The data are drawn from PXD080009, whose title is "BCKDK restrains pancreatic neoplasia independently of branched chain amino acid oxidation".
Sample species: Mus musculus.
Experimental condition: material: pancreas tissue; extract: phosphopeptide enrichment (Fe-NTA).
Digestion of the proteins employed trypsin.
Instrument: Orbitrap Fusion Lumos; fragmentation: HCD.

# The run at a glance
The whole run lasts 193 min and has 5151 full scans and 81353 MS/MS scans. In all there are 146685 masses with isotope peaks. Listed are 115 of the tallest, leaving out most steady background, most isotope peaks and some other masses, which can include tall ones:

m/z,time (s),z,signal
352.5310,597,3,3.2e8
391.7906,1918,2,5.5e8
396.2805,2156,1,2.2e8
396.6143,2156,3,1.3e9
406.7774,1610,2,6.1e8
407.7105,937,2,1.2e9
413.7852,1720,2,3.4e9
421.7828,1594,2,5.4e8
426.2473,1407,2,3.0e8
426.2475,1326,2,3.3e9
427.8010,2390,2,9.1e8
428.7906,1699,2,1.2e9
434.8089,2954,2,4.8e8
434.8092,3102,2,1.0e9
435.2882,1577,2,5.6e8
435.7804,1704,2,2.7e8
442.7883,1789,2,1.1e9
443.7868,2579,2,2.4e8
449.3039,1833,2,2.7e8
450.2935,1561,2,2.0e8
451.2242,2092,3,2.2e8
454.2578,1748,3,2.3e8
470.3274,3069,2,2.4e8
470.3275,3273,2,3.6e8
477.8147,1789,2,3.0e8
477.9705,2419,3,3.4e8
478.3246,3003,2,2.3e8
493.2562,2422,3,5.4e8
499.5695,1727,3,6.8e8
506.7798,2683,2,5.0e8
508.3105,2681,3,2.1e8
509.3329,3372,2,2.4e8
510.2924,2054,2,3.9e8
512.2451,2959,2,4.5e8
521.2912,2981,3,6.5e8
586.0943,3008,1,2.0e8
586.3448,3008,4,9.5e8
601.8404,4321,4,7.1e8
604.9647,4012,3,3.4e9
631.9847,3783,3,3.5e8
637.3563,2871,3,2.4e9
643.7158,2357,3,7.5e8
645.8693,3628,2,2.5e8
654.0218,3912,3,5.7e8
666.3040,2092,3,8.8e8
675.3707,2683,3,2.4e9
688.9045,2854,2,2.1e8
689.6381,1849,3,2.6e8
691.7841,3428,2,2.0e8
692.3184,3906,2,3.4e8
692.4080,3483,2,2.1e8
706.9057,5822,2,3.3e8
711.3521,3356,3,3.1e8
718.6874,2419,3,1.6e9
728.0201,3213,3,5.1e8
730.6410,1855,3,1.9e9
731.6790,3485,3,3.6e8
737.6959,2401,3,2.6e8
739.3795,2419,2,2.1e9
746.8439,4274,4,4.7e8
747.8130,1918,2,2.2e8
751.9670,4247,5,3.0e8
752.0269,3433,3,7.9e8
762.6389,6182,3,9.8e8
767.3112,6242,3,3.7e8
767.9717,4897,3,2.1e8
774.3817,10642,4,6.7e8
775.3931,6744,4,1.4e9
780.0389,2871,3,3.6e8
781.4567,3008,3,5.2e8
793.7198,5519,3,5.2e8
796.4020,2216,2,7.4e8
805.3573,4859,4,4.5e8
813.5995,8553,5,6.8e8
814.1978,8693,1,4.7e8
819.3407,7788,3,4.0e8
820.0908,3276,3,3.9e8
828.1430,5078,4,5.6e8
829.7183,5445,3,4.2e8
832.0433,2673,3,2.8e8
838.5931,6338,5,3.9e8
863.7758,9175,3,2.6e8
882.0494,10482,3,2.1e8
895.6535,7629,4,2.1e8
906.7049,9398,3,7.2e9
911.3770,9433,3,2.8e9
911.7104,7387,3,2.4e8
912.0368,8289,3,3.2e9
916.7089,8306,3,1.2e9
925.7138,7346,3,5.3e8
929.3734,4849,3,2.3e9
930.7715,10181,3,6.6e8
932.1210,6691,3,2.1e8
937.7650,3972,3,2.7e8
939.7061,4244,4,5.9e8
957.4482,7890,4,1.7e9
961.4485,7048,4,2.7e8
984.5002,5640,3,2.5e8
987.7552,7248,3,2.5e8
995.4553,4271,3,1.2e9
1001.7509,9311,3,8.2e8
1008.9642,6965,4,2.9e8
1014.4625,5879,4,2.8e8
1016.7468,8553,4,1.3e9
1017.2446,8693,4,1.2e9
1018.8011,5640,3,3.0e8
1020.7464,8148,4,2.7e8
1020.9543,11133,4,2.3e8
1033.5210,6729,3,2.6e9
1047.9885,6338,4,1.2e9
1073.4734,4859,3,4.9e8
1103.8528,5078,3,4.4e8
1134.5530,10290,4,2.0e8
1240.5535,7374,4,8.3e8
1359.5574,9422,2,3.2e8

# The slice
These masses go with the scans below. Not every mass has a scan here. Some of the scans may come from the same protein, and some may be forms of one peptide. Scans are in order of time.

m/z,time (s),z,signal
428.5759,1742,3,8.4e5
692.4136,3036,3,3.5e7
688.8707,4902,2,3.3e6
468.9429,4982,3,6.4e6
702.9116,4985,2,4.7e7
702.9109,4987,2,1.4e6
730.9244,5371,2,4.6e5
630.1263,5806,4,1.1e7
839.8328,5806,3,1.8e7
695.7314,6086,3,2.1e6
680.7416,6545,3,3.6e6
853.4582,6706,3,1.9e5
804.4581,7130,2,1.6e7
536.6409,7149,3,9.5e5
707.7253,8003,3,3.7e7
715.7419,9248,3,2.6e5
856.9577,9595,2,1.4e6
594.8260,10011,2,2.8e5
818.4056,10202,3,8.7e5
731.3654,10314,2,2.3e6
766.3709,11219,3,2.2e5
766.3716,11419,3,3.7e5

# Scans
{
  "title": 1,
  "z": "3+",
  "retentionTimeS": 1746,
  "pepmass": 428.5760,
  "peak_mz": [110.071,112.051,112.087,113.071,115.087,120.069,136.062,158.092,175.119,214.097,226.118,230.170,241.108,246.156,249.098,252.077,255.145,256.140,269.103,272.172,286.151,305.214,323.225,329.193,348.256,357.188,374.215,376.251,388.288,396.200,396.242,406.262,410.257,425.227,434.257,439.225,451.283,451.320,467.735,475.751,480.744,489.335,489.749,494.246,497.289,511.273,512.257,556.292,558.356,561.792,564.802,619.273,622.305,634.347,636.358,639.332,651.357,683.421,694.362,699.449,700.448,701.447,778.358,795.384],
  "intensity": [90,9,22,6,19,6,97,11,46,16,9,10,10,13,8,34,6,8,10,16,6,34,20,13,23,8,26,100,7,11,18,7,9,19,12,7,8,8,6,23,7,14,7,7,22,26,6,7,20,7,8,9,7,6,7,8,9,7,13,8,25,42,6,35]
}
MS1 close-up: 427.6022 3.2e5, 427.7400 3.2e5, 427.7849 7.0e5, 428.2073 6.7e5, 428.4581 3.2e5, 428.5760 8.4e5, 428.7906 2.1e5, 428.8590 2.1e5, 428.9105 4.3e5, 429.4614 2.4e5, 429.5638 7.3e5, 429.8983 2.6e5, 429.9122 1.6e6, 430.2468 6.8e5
ID: (tmtpro)-ALS(-h2o)SQHQAR, 0.70; alternatively (tmtpro)-ALSS(-h2o)QHQAR, 0.20
The doubt is over which residue is modified.
Labelled peaks (first sequence): 110.071 [H immonium] | 112.087 [R-NH3 immonium] | 158.092 [y1-NH3] | 175.119 [y1] | 246.156 [y2] | 256.140 [y4++] | 305.214 [whole tag] | 348.256 [a1] | 357.188 [y3-NH3] | 374.215 [y3] | 376.251 [b1] | 489.335 [b2] | 494.246 [y4-NH3] | 511.273 [y4] | 558.356 [b3] | 622.305 [y5-NH3] | 639.332 [y5] | 778.358 [y7-NH3] | 795.384 [y7]

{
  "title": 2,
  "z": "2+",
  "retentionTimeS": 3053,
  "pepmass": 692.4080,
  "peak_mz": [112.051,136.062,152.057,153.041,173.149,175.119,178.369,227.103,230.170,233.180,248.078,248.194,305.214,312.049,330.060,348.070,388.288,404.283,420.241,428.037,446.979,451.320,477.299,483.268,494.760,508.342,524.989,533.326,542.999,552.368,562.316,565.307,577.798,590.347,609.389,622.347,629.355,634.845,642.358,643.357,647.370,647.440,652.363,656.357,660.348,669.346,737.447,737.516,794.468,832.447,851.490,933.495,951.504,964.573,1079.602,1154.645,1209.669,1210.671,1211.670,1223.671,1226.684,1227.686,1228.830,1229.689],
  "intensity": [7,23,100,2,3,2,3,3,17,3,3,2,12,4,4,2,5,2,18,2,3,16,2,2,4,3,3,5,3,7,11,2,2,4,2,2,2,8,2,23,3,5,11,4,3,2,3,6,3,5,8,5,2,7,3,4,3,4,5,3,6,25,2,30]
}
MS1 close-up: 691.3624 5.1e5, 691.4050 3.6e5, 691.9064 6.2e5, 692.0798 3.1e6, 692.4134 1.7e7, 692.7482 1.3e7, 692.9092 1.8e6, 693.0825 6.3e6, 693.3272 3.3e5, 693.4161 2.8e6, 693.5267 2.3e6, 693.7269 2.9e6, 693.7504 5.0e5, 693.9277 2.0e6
ID: (tmtpro)-DIGGGQTK(tmtpro), 0.99
Labelled peaks: 305.214 [whole tag] | 420.241 [b1] | 451.320 [y1] | 533.326 [b2] | 552.368 [y2] | 590.347 [b3] | 629.355 [b4-H2O] | 647.370 [b4] | 737.447 [y4] | 794.468 [y5] | 832.447 [b6] | 851.490 [y6] | 933.495 [b7] | 964.573 [y7]

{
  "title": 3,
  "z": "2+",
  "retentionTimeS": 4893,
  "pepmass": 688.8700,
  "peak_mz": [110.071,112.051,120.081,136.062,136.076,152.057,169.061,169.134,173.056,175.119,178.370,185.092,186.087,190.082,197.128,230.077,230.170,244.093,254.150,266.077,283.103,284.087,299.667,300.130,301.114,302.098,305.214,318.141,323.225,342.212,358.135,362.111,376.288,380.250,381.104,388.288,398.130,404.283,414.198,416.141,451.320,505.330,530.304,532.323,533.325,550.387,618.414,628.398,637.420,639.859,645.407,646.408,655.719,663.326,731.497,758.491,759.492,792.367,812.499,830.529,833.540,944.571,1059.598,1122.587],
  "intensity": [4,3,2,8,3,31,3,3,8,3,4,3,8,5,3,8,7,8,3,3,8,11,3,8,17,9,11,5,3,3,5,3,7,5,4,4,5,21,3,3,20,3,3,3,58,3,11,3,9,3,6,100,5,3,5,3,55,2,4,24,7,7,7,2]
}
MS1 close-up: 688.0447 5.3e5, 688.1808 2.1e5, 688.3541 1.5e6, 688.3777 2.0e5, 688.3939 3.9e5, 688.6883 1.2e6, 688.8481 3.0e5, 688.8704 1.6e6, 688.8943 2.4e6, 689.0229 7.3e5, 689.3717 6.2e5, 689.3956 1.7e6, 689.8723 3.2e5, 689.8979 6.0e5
ID: (tmtpro)-VEIIANDQGN, 0.99
Labelled peaks: 173.056 [y2-NH3] | 186.087 [internal AN] | 190.082 [y2] | 230.077 [internal ND] | 244.093 [internal DQ] | 300.130 [y3-H2O] | 301.114 [y3-NH3] | 305.214 [whole tag] | 318.141 [y3] | 358.135 [internal NDQ] | 376.288 [a1] | 404.283 [b1] | 414.198 [internal IAND] | 416.141 [y4-NH3] | 505.330 [a2] | 533.325 [b2] | 618.414 [a3] | 628.398 [b3-H2O] | 646.408 [b3] | 731.497 [a4] | 759.492 [b4] | 830.529 [b5] | 944.571 [b6] | 1059.598 [b7]

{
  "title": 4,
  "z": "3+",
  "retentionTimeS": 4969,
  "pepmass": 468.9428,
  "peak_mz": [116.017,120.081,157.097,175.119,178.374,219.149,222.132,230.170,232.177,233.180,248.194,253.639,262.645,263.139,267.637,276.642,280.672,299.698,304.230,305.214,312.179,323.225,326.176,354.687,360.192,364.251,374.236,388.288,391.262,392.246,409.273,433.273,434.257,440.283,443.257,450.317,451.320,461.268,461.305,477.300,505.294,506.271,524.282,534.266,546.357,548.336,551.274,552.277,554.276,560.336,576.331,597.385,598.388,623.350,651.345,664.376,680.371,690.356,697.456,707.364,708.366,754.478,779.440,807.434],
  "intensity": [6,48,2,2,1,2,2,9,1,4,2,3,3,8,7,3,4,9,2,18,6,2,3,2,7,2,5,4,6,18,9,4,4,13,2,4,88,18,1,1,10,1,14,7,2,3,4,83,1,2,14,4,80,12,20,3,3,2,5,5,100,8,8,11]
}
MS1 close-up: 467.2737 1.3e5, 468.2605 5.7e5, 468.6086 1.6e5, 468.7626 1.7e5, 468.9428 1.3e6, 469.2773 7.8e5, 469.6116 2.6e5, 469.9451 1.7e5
ID: (tmtpro)-SC(cam)VGVFK(tmtpro), 0.99
Labelled peaks: 120.081 [F immonium] | 157.097 [internal VG] | 299.698 [y2++] | 305.214 [whole tag] | 364.251 [a1] | 392.246 [b1] | 451.320 [y1] | 524.282 [a2] | 534.266 [b2-H2O] | 552.277 [b2] | 598.388 [y2] | 623.350 [a3] | 651.345 [b3] | 680.371 [a4] | 690.356 [b4-H2O] | 697.456 [y3] | 708.366 [b4] | 754.478 [y4] | 779.440 [a5] | 807.434 [b5]

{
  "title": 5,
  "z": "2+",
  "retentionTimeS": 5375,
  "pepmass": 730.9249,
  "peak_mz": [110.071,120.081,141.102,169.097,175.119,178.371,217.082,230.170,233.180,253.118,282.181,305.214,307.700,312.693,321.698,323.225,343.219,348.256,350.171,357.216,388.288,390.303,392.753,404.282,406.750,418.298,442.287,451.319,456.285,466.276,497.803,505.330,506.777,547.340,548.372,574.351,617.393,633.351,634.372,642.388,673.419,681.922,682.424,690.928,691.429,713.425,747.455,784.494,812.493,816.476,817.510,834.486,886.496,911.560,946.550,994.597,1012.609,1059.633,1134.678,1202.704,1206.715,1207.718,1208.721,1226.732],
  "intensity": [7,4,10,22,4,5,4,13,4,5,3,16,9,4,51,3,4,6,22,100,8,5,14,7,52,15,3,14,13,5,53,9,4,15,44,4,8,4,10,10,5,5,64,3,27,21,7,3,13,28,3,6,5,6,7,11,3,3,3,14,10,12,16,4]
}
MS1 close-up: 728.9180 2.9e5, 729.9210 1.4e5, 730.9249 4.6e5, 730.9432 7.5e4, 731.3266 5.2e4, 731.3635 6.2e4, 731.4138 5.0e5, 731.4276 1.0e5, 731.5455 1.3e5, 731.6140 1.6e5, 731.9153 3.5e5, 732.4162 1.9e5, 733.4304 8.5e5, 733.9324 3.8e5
ID: (tmtpro)-VTHAVVTVPAY, 0.99
Labelled peaks: 110.071 [H immonium] | 253.118 [y2] | 305.214 [whole tag] | 350.171 [y3] | 404.282 [b1] | 406.750 [b5++] | 456.285 [b6++] | 497.803 [b7-H2O++] | 505.330 [b2] | 547.340 [b8-H2O++] | 642.388 [b3] | 713.425 [b4] | 784.494 [a5] | 812.493 [b5] | 911.560 [b6] | 994.597 [b7-H2O] | 1012.609 [b7] | 1208.721 [b9]

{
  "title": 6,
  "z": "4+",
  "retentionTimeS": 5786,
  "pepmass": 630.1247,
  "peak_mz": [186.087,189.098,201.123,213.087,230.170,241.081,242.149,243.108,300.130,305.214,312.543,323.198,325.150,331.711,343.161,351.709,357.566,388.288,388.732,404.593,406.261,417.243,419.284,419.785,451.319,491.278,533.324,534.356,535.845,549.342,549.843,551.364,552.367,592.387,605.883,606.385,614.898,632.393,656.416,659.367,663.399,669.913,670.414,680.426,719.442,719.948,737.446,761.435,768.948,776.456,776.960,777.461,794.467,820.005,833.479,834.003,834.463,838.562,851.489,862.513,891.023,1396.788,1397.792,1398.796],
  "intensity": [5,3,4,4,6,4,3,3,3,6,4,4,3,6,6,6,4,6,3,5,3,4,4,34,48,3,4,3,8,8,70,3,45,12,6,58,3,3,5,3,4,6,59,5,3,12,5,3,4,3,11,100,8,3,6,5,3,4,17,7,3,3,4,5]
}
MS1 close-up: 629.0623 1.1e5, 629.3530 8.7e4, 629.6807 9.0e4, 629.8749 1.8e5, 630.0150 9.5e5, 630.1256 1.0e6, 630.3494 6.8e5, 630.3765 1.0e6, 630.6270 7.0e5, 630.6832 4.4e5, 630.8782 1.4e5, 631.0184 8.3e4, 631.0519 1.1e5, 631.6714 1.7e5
Against scan 2, the neutral mass is about 1133.67 Da heavier. The peaks in common include scan 2's y1, y2, y4, y5 and y6.
ID: (tmtpro)-TK(tmtpro)PYIQVDIGGGQTK(tmtpro), 0.99
Labelled peaks: 186.087 [internal GQ] | 242.149 [internal IQ] | 243.108 [internal GGQ] | 300.130 [internal GGGQ] | 305.214 [whole tag] | 331.711 [y3-H2O++] | 343.161 [internal QVD] | 388.732 [y5-H2O++] | 406.261 [b1] | 417.243 [y6-H2O++] | 419.785 [b2++] | 451.319 [y1] | 534.356 [y2-H2O] | 549.843 [b4++] | 552.367 [y2] | 606.385 [b5++] | 663.399 [y3-NH3] | 670.414 [b6++] | 680.426 [y3] | 719.442 [y4-H2O] | 719.948 [b7++] | 737.446 [y4] | 768.948 [b8-NH3++] | 776.456 [y5-H2O] | 777.461 [b8++] | 794.467 [y5] | 833.479 [y6-H2O] | 834.003 [b9++] | 834.463 [y6-NH3] | 838.562 [b2] | 851.489 [y6] | 862.513 [b10++] | 891.023 [b11++]

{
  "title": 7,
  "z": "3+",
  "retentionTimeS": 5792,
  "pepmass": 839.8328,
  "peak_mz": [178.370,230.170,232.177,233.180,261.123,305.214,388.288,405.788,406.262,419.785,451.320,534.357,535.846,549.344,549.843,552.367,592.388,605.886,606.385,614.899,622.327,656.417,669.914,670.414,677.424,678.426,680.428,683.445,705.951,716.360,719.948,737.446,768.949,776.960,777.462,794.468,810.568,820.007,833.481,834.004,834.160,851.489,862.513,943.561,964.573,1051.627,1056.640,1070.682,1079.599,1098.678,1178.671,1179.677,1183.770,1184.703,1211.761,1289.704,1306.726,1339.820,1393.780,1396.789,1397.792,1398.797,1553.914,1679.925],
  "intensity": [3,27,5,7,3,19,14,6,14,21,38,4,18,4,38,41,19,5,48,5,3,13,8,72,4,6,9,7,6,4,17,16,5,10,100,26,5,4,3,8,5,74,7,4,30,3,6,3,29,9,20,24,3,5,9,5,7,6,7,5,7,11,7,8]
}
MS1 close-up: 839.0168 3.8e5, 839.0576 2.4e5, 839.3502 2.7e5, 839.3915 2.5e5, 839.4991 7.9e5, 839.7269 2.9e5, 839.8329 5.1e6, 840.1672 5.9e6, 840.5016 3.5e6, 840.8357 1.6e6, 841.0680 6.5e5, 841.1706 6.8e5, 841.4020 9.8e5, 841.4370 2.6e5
The same neutral mass as scan 6, at another charge and at about the same time. The peaks in common include scan 6's b9++, b10++, y1, y2, y3, y4, y5 and y6.
ID: (tmtpro)-TK(tmtpro)PYIQVDIGGGQTK(tmtpro), 0.99
Labelled peaks: 261.123 [internal PY] | 305.214 [whole tag] | 406.262 [b1] | 419.785 [b2++] | 451.320 [y1] | 534.357 [y2-H2O] | 549.843 [b4++] | 552.367 [y2] | 606.385 [b5++] | 670.414 [b6++] | 680.428 [y3] | 716.360 [internal PYIQVD] | 719.948 [b7++] | 737.446 [y4] | 768.949 [b8-NH3++] | 777.462 [b8++] | 794.468 [y5] | 810.568 [a2] | 833.481 [y6-H2O] | 834.004 [b9++] | 834.160 [prec-NH3+++] | 851.489 [y6] | 862.513 [b10++] | 964.573 [y7] | 1070.682 [a4] | 1079.599 [y8] | 1098.678 [b4] | 1178.671 [y9] | 1179.677 [y9 13C] | 1183.770 [a5] | 1211.761 [b5] | 1289.704 [y10-NH3] | 1306.726 [y10] | 1339.820 [b6] | 1553.914 [b8] | 1679.925 [y13]

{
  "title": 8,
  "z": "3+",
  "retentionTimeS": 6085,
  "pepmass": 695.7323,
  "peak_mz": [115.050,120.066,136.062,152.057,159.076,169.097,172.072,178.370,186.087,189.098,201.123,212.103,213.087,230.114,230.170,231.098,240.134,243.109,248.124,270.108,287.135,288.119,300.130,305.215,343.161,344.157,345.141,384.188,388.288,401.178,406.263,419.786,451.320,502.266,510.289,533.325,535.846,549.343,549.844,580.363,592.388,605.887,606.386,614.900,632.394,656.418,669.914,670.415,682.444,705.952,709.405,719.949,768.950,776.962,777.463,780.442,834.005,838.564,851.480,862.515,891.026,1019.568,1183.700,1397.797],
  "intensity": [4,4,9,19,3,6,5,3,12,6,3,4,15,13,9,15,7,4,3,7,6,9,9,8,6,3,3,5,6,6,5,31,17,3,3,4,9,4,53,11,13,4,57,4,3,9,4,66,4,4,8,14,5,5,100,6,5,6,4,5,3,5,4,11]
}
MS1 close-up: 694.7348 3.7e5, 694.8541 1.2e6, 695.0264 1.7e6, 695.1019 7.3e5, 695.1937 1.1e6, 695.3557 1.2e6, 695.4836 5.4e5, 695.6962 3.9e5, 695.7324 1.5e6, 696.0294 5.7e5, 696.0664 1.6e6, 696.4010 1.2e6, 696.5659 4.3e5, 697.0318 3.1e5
Compared with scan 6, the neutral mass is about 432.29 Da lighter. Recurring here: that scan's b4++, b5++, b6++, b7++, b8++, b9++, b10++ and b11++. Shifted by that mass: that scan's y3 to 248.124 (y2 here).
ID: (tmtpro)-TK(tmtpro)PYIQVDIGGGQT, 0.99
Labelled peaks: 115.050 [internal GG] | 120.066 [y1] | 172.072 [internal GGG] | 186.087 [internal GQ] | 230.114 [y2-H2O] | 231.098 [y2-NH3] | 243.109 [internal GGQ] | 248.124 [y2] | 287.135 [y3-H2O] | 288.119 [y3-NH3] | 300.130 [internal GGGQ] | 305.215 [whole tag] | 343.161 [internal QVD] | 344.157 [y4-H2O] | 345.141 [y4-NH3] | 401.178 [y5-H2O] | 406.263 [b1] | 419.786 [b2++] | 502.266 [internal PYIQ] | 549.844 [b4++] | 606.386 [b5++] | 670.415 [b6++] | 719.949 [b7++] | 768.950 [b8-NH3++] | 777.463 [b8++] | 834.005 [b9++] | 838.564 [b2] | 862.515 [b10++] | 891.026 [b11++]

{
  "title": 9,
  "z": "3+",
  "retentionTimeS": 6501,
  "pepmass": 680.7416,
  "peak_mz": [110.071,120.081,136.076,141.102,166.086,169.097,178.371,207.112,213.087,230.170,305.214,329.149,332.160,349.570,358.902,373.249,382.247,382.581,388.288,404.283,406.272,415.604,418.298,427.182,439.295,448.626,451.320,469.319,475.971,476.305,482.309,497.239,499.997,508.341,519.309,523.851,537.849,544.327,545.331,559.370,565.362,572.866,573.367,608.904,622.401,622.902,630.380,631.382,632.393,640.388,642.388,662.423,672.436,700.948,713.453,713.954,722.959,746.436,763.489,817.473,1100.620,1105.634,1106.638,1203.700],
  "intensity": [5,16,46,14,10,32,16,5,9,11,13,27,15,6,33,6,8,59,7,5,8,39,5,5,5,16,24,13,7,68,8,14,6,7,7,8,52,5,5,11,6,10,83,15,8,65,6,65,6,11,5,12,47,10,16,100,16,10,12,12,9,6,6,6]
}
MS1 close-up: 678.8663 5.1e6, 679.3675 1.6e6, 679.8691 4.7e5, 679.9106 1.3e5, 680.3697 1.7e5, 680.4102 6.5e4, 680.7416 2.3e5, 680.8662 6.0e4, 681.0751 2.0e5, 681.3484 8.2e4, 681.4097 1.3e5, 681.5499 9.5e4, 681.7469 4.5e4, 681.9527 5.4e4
ID: (tmtpro)-K(tmtpro)VTHAVVTVPAYF, 0.98
Labelled peaks: 110.071 [H immonium] | 120.081 [F immonium] | 136.076 [Y immonium] | 141.102 [internal PA-CO] | 166.086 [y1] | 169.097 [internal PA] | 305.214 [whole tag] | 329.149 [y2] | 332.160 [internal PAY] | 469.319 [b3++] | 497.239 [y4] | 537.849 [b4++] | 573.367 [b5++] | 622.902 [b6++] | 672.436 [b7++] | 713.954 [b8-H2O++] | 722.959 [b8++] | 763.489 [b9-H2O++]

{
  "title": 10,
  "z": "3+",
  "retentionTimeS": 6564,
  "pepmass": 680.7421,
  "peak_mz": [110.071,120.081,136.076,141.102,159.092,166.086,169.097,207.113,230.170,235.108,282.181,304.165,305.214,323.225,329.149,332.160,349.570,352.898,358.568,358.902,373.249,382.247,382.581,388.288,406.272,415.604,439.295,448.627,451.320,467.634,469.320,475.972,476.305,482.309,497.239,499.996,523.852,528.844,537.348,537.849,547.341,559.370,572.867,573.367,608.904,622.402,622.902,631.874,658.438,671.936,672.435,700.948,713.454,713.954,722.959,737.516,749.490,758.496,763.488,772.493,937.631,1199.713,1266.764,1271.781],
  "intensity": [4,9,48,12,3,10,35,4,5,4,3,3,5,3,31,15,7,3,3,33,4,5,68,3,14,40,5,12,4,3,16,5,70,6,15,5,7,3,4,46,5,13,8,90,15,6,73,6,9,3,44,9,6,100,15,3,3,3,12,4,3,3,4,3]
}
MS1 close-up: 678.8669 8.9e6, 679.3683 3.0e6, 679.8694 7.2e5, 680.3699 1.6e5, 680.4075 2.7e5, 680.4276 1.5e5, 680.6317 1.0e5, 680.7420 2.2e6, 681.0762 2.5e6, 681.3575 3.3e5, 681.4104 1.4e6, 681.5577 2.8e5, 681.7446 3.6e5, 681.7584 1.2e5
The same precursor as scan 9. Shared peaks include that scan's b4++, b5++, b6++, b7++, b8++, y1, y2 and y4.
ID: (tmtpro)-K(tmtpro)VTHAVVTVPAYF, 0.99
Labelled peaks: 110.071 [H immonium] | 120.081 [F immonium] | 136.076 [Y immonium] | 141.102 [internal PA-CO] | 166.086 [y1] | 169.097 [internal PA] | 207.113 [internal AY-CO] | 235.108 [internal AY] | 305.214 [whole tag] | 329.149 [y2] | 332.160 [internal PAY] | 469.320 [b3++] | 497.239 [y4] | 528.844 [b4-H2O++] | 537.849 [b4++] | 573.367 [b5++] | 622.902 [b6++] | 672.435 [b7++] | 713.954 [b8-H2O++] | 722.959 [b8++] | 737.516 [b1] | 763.488 [b9-H2O++] | 772.493 [b9++] | 937.631 [b3]

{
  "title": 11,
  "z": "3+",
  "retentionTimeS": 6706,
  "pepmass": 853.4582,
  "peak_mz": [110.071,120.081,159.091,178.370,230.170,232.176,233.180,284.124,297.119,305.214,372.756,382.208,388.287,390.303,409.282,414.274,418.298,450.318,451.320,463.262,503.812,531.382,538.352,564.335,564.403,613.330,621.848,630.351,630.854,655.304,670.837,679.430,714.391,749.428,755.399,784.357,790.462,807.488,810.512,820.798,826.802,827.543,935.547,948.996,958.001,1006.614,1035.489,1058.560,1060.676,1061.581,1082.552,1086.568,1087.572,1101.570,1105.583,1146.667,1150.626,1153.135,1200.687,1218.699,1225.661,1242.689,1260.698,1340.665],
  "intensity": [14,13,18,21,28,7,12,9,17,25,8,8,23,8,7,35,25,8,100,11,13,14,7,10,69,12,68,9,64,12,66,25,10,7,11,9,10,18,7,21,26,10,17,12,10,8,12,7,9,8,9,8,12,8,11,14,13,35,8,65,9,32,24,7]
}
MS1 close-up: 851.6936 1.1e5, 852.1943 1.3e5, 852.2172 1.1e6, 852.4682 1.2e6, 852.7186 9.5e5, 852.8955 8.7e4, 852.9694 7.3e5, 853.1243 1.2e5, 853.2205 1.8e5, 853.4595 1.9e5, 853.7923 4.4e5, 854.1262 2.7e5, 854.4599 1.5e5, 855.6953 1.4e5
ID: (tmtpro)-LIGRT(ph)WNDPSVQQDIK(tmtpro), 0.99
Labelled peaks: 159.091 [W immonium] | 305.214 [whole tag] | 372.756 [b4++] | 390.303 [a1] | 414.274 [b5-H3PO4++] | 418.298 [b1] | 451.320 [y1] | 463.262 [b5++] | 531.382 [b2] | 564.335 [b7-H3PO4++] | 564.403 [y2] | 621.848 [b8-H3PO4++] | 655.304 [internal PSVQQD] | 670.837 [b8++] | 679.430 [y3] | 790.462 [y4-NH3] | 807.488 [y4] | 820.798 [prec-H3PO4+++] | 827.543 [b5-H3PO4] | 935.547 [y5] | 948.996 [b14-H3PO4++] | 1200.687 [y8-H2O] | 1218.699 [y8] | 1242.689 [b8-H3PO4] | 1340.665 [b8]

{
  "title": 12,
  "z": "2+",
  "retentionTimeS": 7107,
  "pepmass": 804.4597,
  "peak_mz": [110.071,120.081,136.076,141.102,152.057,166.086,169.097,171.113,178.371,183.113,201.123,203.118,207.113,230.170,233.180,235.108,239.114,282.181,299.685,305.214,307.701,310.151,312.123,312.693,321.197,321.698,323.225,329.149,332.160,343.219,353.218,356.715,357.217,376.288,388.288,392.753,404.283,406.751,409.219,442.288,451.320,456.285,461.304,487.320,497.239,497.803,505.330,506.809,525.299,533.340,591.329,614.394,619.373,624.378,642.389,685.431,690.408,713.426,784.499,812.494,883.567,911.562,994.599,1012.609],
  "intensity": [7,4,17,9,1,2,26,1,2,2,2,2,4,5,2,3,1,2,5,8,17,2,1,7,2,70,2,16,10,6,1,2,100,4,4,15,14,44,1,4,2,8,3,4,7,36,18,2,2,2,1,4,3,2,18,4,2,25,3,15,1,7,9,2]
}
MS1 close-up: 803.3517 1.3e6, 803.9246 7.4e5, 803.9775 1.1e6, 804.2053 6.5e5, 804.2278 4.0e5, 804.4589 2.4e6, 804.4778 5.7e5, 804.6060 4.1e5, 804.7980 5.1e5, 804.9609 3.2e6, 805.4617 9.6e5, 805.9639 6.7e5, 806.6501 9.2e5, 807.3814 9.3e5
Compared with scan 5, the neutral mass is about 147.07 Da heavier. Shared peaks include scan 5's b1, b2, b3, b4, b5, b6, b6++ and b7. Shifted by that mass: scan 5's y3 to 497.239 (y4 here).
ID: (tmtpro)-VTHAVVTVPAYF, 0.99
Labelled peaks: 110.071 [H immonium] | 120.081 [F immonium] | 136.076 [Y immonium] | 166.086 [y1] | 305.214 [whole tag] | 310.151 [internal THA] | 329.149 [y2] | 332.160 [internal PAY] | 376.288 [a1] | 404.283 [b1] | 409.219 [internal THAV] | 456.285 [b6++] | 487.320 [b2-H2O] | 497.239 [y4] | 497.803 [b7-H2O++] | 505.330 [b2] | 506.809 [b7++] | 614.394 [a3] | 624.378 [b3-H2O] | 642.389 [b3] | 685.431 [a4] | 713.426 [b4] | 784.499 [a5] | 812.494 [b5] | 883.567 [a6] | 911.562 [b6] | 994.599 [b7-H2O] | 1012.609 [b7]

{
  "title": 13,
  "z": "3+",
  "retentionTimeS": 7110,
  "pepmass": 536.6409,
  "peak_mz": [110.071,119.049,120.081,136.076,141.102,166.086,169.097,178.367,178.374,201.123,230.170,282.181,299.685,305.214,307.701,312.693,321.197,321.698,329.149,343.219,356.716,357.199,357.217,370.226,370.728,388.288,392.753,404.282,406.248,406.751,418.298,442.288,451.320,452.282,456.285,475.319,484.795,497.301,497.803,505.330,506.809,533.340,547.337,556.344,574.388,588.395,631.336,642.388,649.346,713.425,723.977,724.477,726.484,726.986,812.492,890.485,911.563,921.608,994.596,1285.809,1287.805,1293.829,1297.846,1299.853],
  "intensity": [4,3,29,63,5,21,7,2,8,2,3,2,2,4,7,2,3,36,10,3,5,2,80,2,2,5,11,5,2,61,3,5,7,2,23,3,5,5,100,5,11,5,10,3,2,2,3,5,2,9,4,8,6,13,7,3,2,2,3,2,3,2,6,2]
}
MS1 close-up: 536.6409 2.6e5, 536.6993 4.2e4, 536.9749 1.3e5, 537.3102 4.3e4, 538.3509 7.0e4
Same neutral mass as scan 12, in a different charge state and at about the same time. Recurring here: that scan's b3, b4, b5, b6, b6++, b7++, y1 and y2.
ID: (tmtpro)-VTHAVVTVPAYF, 0.99
Labelled peaks: 110.071 [H immonium] | 120.081 [F immonium] | 136.076 [Y immonium] | 141.102 [internal PA-CO] | 166.086 [y1] | 169.097 [internal PA] | 201.123 [internal VT] | 305.214 [whole tag] | 312.693 [b3-H2O++] | 321.698 [b3++] | 329.149 [y2] | 357.217 [b4++] | 404.282 [b1] | 406.751 [b5++] | 456.285 [b6++] | 497.803 [b7-H2O++] | 505.330 [b2] | 506.809 [b7++] | 547.337 [b8-H2O++] | 556.344 [b8++] | 642.388 [b3] | 713.425 [b4] | 812.492 [b5] | 911.563 [b6] | 994.596 [b7-H2O]

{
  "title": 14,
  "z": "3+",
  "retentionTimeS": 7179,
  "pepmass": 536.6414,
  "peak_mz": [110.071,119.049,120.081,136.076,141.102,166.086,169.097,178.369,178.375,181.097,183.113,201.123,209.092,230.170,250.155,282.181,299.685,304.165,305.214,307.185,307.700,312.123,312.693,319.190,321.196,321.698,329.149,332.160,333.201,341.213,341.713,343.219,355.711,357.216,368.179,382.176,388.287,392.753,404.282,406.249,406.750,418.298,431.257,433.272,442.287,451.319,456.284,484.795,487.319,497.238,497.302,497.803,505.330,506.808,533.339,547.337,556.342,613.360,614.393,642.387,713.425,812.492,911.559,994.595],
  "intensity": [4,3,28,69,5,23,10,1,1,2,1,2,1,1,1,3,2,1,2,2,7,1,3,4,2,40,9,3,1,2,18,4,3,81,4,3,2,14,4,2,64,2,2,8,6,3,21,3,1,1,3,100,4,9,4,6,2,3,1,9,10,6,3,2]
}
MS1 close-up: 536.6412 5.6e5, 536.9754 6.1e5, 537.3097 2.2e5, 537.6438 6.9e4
The same precursor as scan 13. Shared peaks include scan 13's b5, b5++, b6, b6++, b7++, b8++, y1 and y2.
ID: (tmtpro)-VTHAVVTVPAYF, 0.99
Labelled peaks: 110.071 [H immonium] | 120.081 [F immonium] | 136.076 [Y immonium] | 141.102 [internal PA-CO] | 166.086 [y1] | 169.097 [internal PA] | 183.113 [internal VT-H2O] | 201.123 [internal VT] | 305.214 [whole tag] | 312.693 [b3-H2O++] | 321.698 [b3++] | 329.149 [y2] | 332.160 [internal PAY] | 357.216 [b4++] | 382.176 [y3-H2O] | 404.282 [b1] | 406.750 [b5++] | 456.284 [b6++] | 487.319 [b2-H2O] | 497.238 [y4] | 497.803 [b7-H2O++] | 505.330 [b2] | 506.808 [b7++] | 547.337 [b8-H2O++] | 556.342 [b8++] | 614.393 [a3] | 642.387 [b3] | 713.425 [b4] | 812.492 [b5] | 911.559 [b6] | 994.595 [b7-H2O]

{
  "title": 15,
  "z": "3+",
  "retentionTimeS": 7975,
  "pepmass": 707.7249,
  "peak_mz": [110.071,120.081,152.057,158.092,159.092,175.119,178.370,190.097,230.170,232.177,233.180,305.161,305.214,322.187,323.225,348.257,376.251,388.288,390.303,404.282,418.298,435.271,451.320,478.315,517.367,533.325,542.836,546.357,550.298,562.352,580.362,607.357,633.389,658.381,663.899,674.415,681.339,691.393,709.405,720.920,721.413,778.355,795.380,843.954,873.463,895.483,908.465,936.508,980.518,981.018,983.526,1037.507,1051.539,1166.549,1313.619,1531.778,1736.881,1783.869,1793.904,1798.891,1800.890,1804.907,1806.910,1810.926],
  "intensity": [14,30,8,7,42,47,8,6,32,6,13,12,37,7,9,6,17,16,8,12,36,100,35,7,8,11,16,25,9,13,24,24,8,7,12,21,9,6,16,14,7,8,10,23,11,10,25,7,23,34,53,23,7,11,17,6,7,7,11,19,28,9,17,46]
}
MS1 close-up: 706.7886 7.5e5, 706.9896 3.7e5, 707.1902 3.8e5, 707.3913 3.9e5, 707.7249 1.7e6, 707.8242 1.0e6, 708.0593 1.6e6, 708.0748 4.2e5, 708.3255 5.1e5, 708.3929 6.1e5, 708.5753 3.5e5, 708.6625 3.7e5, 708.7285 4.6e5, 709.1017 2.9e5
ID: (tmtpro)-AK(tmtpro)FEELNMDLFR, 0.99
Labelled peaks: 120.081 [F immonium] | 158.092 [y1-NH3] | 175.119 [y1] | 305.161 [y2-NH3] | 305.214 [whole tag] | 322.187 [y2] | 348.257 [a1] | 376.251 [b1] | 435.271 [y3] | 478.315 [b3++] | 542.836 [b4++] | 550.298 [y4] | 607.357 [b5++] | 663.899 [b6++] | 681.339 [y5] | 720.920 [b7++] | 778.355 [y6-NH3] | 795.380 [y6] | 843.954 [b9++] | 873.463 [y11++] | 908.465 [y7] | 1037.507 [y8] | 1166.549 [y9] | 1313.619 [y10]

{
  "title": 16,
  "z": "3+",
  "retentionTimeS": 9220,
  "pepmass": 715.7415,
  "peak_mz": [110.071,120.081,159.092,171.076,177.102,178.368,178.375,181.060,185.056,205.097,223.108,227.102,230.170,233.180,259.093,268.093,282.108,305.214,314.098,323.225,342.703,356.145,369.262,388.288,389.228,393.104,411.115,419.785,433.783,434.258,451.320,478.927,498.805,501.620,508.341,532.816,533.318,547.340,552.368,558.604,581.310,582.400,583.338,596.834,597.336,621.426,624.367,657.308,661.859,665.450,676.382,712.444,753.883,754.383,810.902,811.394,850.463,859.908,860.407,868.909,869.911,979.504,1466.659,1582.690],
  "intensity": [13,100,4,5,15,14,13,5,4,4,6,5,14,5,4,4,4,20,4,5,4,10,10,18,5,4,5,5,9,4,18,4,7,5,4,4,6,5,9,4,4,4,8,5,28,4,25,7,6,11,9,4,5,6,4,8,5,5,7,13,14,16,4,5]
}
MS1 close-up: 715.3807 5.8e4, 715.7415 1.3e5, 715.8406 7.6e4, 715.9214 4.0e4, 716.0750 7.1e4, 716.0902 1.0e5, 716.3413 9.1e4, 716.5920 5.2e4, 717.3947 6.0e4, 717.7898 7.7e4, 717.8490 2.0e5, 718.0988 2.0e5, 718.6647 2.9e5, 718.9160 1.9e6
ID: (tmtpro)-TFAPEEISAMVLTK(tmtpro), 0.90
Labelled peaks: 120.081 [F immonium] | 305.214 [whole tag] | 356.145 [internal PEE] | 451.320 [y1] | 552.368 [y2] | 624.367 [b3] | 665.450 [y3] | 850.463 [b5] | 979.504 [b6]

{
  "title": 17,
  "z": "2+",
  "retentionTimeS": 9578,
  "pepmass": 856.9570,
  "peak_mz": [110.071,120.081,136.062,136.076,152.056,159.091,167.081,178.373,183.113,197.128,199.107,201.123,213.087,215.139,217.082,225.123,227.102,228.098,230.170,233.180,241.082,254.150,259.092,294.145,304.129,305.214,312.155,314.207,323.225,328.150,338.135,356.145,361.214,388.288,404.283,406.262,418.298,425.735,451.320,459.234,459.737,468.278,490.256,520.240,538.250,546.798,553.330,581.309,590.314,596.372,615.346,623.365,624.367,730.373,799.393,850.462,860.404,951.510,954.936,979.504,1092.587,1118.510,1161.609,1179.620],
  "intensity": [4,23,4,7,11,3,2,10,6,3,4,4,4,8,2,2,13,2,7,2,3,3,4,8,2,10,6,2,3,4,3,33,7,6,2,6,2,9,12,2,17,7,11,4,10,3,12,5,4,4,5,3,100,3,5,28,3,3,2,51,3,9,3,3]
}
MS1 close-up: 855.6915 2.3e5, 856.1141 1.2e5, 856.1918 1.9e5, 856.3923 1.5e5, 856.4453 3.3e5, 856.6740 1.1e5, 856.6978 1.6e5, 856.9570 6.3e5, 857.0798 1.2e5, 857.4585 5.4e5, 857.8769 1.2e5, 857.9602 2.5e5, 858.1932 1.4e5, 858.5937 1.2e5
Compared with scan 16, the neutral mass is about 432.30 Da lighter. Shared peaks include scan 16's b3, b5 and b6.
ID: (tmtpro)-TFAPEEISAMVLT, 0.99
Labelled peaks: 120.081 [F immonium] | 183.113 [internal IS-H2O] | 199.107 [internal PE-CO] | 201.123 [internal IS] | 215.139 [y2-H2O] | 227.102 [internal PE] | 241.082 [internal EE-H2O] | 259.092 [internal EE] | 305.214 [whole tag] | 314.207 [y3-H2O] | 338.135 [internal PEE-H2O] | 356.145 [internal PEE] | 406.262 [b1] | 553.330 [b2] | 596.372 [a3] | 624.367 [b3] | 850.462 [b5] | 951.510 [a6] | 979.504 [b6] | 1092.587 [b7] | 1161.609 [b8-H2O] | 1179.620 [b8]

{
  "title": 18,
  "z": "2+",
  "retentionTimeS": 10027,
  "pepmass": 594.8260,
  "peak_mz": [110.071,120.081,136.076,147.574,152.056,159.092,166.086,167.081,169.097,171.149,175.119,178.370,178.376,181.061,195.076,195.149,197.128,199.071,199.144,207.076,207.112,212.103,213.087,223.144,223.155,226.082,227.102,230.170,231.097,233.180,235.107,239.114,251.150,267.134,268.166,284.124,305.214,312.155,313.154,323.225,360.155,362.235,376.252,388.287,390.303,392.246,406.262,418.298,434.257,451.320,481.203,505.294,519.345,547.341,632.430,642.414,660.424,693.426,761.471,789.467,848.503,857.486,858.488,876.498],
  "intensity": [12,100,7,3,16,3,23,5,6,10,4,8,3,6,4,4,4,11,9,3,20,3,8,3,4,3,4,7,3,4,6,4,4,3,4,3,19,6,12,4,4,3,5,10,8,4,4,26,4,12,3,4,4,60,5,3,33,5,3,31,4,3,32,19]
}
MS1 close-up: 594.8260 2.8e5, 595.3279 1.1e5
ID: (tmtpro)-IEIESFF, 0.98
Labelled peaks: 120.081 [F immonium] | 166.086 [y1] | 207.112 [internal SF-CO] | 235.107 [internal SF] | 305.214 [whole tag] | 313.154 [y2] | 390.303 [a1] | 418.298 [b1] | 519.345 [a2] | 547.341 [b2] | 632.430 [a3] | 642.414 [b3-H2O] | 660.424 [b3] | 761.471 [a4] | 789.467 [b4] | 848.503 [a5] | 858.488 [b5-H2O] | 876.498 [b5]

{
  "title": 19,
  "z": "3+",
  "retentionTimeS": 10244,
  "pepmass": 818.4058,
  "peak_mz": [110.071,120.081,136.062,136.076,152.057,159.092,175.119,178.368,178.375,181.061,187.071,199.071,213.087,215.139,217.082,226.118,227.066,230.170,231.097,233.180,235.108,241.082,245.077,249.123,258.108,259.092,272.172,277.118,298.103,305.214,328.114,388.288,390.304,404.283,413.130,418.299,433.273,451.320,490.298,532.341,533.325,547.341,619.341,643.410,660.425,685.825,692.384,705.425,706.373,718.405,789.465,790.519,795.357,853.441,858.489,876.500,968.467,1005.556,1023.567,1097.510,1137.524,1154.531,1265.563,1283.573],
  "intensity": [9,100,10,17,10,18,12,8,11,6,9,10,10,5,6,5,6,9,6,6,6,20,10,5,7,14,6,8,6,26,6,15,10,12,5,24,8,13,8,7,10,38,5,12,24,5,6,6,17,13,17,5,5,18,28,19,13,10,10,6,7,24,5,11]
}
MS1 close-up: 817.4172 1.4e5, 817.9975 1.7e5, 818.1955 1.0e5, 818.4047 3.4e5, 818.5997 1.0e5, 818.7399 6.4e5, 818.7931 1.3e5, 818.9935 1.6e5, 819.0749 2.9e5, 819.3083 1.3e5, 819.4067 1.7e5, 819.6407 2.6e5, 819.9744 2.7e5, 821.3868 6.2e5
Compared with scan 18, the neutral mass is about 1264.56 Da heavier. The peaks in common include that scan's b1, b2, b3, b4 and b5.
ID: (tmtpro)-IEIESFFEGEDFSETLTR, 0.99
Labelled peaks: 120.081 [F immonium] | 175.119 [y1] | 187.071 [internal EG] | 199.071 [internal ES-H2O] | 213.087 [internal ET-H2O] | 215.139 [internal TL] | 217.082 [internal ES] | 227.066 [internal ED-H2O] | 231.097 [internal ET] | 235.108 [internal SF] | 245.077 [internal ED] | 249.123 [internal FE-CO] | 277.118 [internal FE] | 305.214 [whole tag] | 390.304 [a1] | 418.299 [b1] | 490.298 [y4] | 547.341 [b2] | 619.341 [y5] | 660.425 [b3] | 706.373 [y6] | 789.465 [b4] | 853.441 [y7] | 858.489 [b5-H2O] | 876.500 [b5] | 968.467 [y8] | 1005.556 [b6-H2O] | 1023.567 [b6] | 1097.510 [y9] | 1154.531 [y10] | 1265.563 [y11-H2O] | 1283.573 [y11]

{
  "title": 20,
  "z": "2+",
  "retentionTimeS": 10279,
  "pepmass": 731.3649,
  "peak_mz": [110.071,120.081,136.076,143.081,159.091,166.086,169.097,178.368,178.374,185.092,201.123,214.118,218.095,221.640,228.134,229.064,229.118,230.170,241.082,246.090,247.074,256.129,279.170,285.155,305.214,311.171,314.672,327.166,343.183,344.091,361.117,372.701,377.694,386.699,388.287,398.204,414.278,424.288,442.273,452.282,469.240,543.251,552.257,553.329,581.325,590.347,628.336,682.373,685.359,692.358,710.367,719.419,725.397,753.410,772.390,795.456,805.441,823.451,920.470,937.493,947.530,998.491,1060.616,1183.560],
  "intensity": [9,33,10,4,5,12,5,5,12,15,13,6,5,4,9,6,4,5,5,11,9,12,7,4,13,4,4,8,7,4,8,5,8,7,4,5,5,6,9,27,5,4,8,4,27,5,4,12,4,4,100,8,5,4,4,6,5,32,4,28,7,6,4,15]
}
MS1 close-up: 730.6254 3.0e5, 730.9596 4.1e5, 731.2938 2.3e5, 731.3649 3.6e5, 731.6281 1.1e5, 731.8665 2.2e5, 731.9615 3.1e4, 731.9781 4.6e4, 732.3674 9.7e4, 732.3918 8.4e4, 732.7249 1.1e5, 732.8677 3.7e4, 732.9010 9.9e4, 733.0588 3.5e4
ID: (tmtpro)-FEELNMDLF, 0.99
Labelled peaks: 120.081 [F immonium] | 166.086 [y1] | 201.123 [internal DL-CO] | 218.095 [internal NM-CO] | 228.134 [internal LN] | 229.118 [internal DL] | 246.090 [internal NM] | 247.074 [internal MD] | 279.170 [y2] | 305.214 [whole tag] | 361.117 [internal NMD] | 424.288 [a1] | 452.282 [b1] | 553.329 [a2] | 581.325 [b2] | 682.373 [a3] | 692.358 [b3-H2O] | 710.367 [b3] | 795.456 [a4] | 805.441 [b4-H2O] | 823.451 [b4] | 920.470 [b5-NH3] | 937.493 [b5] | 1183.560 [b7]

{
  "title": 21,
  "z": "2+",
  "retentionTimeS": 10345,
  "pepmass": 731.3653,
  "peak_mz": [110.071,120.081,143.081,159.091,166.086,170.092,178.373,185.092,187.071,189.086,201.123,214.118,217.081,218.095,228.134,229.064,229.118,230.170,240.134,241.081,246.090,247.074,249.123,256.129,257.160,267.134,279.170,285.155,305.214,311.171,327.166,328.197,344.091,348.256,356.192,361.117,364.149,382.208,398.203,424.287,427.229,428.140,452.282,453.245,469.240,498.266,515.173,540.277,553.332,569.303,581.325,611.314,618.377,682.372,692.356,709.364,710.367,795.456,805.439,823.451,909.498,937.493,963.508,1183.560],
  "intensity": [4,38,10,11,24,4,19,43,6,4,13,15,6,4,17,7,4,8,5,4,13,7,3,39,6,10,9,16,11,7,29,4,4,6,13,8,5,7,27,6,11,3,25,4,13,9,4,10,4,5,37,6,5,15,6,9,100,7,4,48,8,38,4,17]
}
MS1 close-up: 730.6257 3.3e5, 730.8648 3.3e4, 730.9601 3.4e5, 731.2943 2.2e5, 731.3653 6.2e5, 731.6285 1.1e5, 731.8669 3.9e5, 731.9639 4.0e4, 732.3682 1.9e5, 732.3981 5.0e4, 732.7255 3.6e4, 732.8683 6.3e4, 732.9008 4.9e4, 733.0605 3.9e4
Same precursor as scan 20. Recurring here: that scan's b1, b2, b3, b4, b5, b7, y1 and y2.
ID: (tmtpro)-FEELNMDLF, 0.99
Labelled peaks: 120.081 [F immonium] | 166.086 [y1] | 201.123 [internal DL-CO] | 218.095 [internal NM-CO] | 228.134 [internal LN] | 229.118 [internal DL] | 246.090 [internal NM] | 247.074 [internal MD] | 279.170 [y2] | 305.214 [whole tag] | 361.117 [internal NMD] | 424.287 [a1] | 452.282 [b1] | 553.332 [a2] | 581.325 [b2] | 682.372 [a3] | 692.356 [b3-H2O] | 710.367 [b3] | 795.456 [a4] | 805.439 [b4-H2O] | 823.451 [b4] | 909.498 [a5] | 937.493 [b5] | 1183.560 [b7]

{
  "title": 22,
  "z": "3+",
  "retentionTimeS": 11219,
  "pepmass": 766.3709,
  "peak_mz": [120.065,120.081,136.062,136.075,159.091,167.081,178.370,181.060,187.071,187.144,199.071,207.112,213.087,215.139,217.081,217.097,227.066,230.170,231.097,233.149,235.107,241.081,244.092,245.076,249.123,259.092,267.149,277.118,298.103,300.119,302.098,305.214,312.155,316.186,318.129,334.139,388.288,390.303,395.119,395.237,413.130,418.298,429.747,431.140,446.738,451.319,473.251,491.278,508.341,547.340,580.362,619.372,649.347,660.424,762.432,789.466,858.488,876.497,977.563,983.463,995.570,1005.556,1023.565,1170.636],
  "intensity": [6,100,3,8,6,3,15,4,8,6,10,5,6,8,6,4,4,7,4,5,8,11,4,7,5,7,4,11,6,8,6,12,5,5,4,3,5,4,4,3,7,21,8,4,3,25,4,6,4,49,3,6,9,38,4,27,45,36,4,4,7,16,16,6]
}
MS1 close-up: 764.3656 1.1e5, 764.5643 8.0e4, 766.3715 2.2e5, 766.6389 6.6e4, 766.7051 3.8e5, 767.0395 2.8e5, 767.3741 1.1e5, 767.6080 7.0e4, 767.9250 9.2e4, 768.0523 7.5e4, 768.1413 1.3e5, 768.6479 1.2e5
Against scan 19, this peptide measures about 156.10 Da lighter. The peaks in common include that scan's b1, b2, b3, b4, b5 and b6.
ID: (tmtpro)-IEIESFFEGEDFSETLT, 0.99
Labelled peaks: 120.065 [y1] | 120.081 [F immonium] | 187.071 [internal EG] | 199.071 [internal ES-H2O] | 207.112 [internal SF-CO] | 213.087 [internal ET-H2O] | 215.139 [y2-H2O] | 217.081 [internal ES] | 217.097 [internal SF-H2O] | 227.066 [internal ED-H2O] | 231.097 [internal ET] | 233.149 [y2] | 235.107 [internal SF] | 245.076 [internal ED] | 249.123 [internal FE-CO] | 277.118 [internal FE] | 300.119 [internal SET-H2O] | 302.098 [internal GED] | 305.214 [whole tag] | 316.186 [y3-H2O] | 318.129 [internal SET] | 334.139 [internal FEG] | 390.303 [a1] | 418.298 [b1] | 431.140 [internal EGED] | 547.340 [b2] | 660.424 [b3] | 789.466 [b4] | 858.488 [b5-H2O] | 876.497 [b5] | 995.570 [a6] | 1005.556 [b6-H2O] | 1023.565 [b6] | 1170.636 [b7]

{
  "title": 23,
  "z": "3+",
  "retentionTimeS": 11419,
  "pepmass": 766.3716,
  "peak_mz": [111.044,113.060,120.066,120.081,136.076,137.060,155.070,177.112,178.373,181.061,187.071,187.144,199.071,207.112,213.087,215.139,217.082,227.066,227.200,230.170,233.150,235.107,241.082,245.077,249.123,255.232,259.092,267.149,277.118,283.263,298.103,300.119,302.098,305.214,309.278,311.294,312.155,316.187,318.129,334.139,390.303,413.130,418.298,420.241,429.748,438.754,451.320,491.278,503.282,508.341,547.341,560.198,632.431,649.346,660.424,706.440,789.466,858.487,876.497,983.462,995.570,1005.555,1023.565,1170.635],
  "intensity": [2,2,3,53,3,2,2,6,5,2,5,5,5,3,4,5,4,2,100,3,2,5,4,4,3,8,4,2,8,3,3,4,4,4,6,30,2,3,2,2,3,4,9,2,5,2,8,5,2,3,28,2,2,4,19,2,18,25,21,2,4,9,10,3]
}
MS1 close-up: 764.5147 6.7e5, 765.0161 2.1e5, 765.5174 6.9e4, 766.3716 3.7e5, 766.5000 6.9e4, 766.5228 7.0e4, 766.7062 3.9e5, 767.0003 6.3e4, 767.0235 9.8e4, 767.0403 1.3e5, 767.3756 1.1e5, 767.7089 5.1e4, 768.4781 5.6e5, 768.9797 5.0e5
The same precursor as scan 22, but 3 min later. Shared peaks include scan 22's b2, b3, b4, b5, b6, b7, y1 and y2.
ID: (tmtpro)-IEIESFFEGEDFSETLT, 0.99
Labelled peaks: 120.066 [y1] | 120.081 [F immonium] | 187.071 [internal EG] | 199.071 [internal ES-H2O] | 207.112 [internal SF-CO] | 215.139 [y2-H2O] | 217.082 [internal ES] | 227.066 [internal ED-H2O] | 233.150 [y2] | 235.107 [internal SF] | 245.077 [internal ED] | 249.123 [internal FE-CO] | 277.118 [internal FE] | 300.119 [internal SET-H2O] | 302.098 [internal GED] | 305.214 [whole tag] | 316.187 [y3-H2O] | 318.129 [internal SET] | 334.139 [internal FEG] | 390.303 [a1] | 418.298 [b1] | 547.341 [b2] | 632.431 [a3] | 660.424 [b3] | 789.466 [b4] | 858.487 [b5-H2O] | 876.497 [b5] | 995.570 [a6] | 1005.555 [b6-H2O] | 1023.565 [b6] | 1170.635 [b7]

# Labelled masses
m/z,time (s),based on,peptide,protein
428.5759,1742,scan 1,(tmtpro)-ALS(-h2o)SQHQAR (site uncertain),Hspa5
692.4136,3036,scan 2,(tmtpro)-DIGGGQTK(tmtpro),Hspa5
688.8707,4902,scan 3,(tmtpro)-VEIIANDQGN,Hspa5 (or a close relative)
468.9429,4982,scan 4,(tmtpro)-SC(cam)VGVFK(tmtpro),Hspa5
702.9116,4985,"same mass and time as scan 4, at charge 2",(tmtpro)-SC(cam)VGVFK(tmtpro),Hspa5
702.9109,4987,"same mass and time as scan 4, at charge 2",(tmtpro)-SC(cam)VGVFK(tmtpro),Hspa5
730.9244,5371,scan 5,(tmtpro)-VTHAVVTVPAY,Hspa5
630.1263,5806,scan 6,(tmtpro)-TK(tmtpro)PYIQVDIGGGQTK(tmtpro),Hspa5
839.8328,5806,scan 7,(tmtpro)-TK(tmtpro)PYIQVDIGGGQTK(tmtpro),Hspa5
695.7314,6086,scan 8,(tmtpro)-TK(tmtpro)PYIQVDIGGGQT,Hspa5
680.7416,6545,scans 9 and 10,(tmtpro)-K(tmtpro)VTHAVVTVPAYF,Hspa5
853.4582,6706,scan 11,(tmtpro)-LIGRT(ph)WNDPSVQQDIK(tmtpro),Hspa5
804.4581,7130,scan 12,(tmtpro)-VTHAVVTVPAYF,Hspa5
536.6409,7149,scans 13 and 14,(tmtpro)-VTHAVVTVPAYF,Hspa5
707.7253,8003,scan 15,(tmtpro)-AK(tmtpro)FEELNMDLFR,Hspa5
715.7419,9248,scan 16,(tmtpro)-TFAPEEISAMVLTK(tmtpro),Hspa5
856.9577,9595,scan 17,(tmtpro)-TFAPEEISAMVLT,Hspa5
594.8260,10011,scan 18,(tmtpro)-IEIESFF,Hspa5
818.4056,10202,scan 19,(tmtpro)-IEIESFFEGEDFSETLTR,Hspa5
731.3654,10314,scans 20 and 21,(tmtpro)-FEELNMDLF,Hspa5
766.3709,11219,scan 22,(tmtpro)-IEIESFFEGEDFSETLT,Hspa5
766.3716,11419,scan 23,(tmtpro)-IEIESFFEGEDFSETLT,Hspa5

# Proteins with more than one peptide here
- Scans 1, 2, 3, 4, 5, 6, 7, 8, 9, 10, 11, 12, 13, 14, 15, 16, 17, 18, 19, 20, 21, 22 and 23: 17 peptides of Endoplasmic reticulum chaperone BiP (Hspa5, P20029). These scans cover residues 41-47, 51-60, 99-114, 125-153, 165-177 and 299-337 of its 655 residues. 1 of the peptides could also come from a close relative.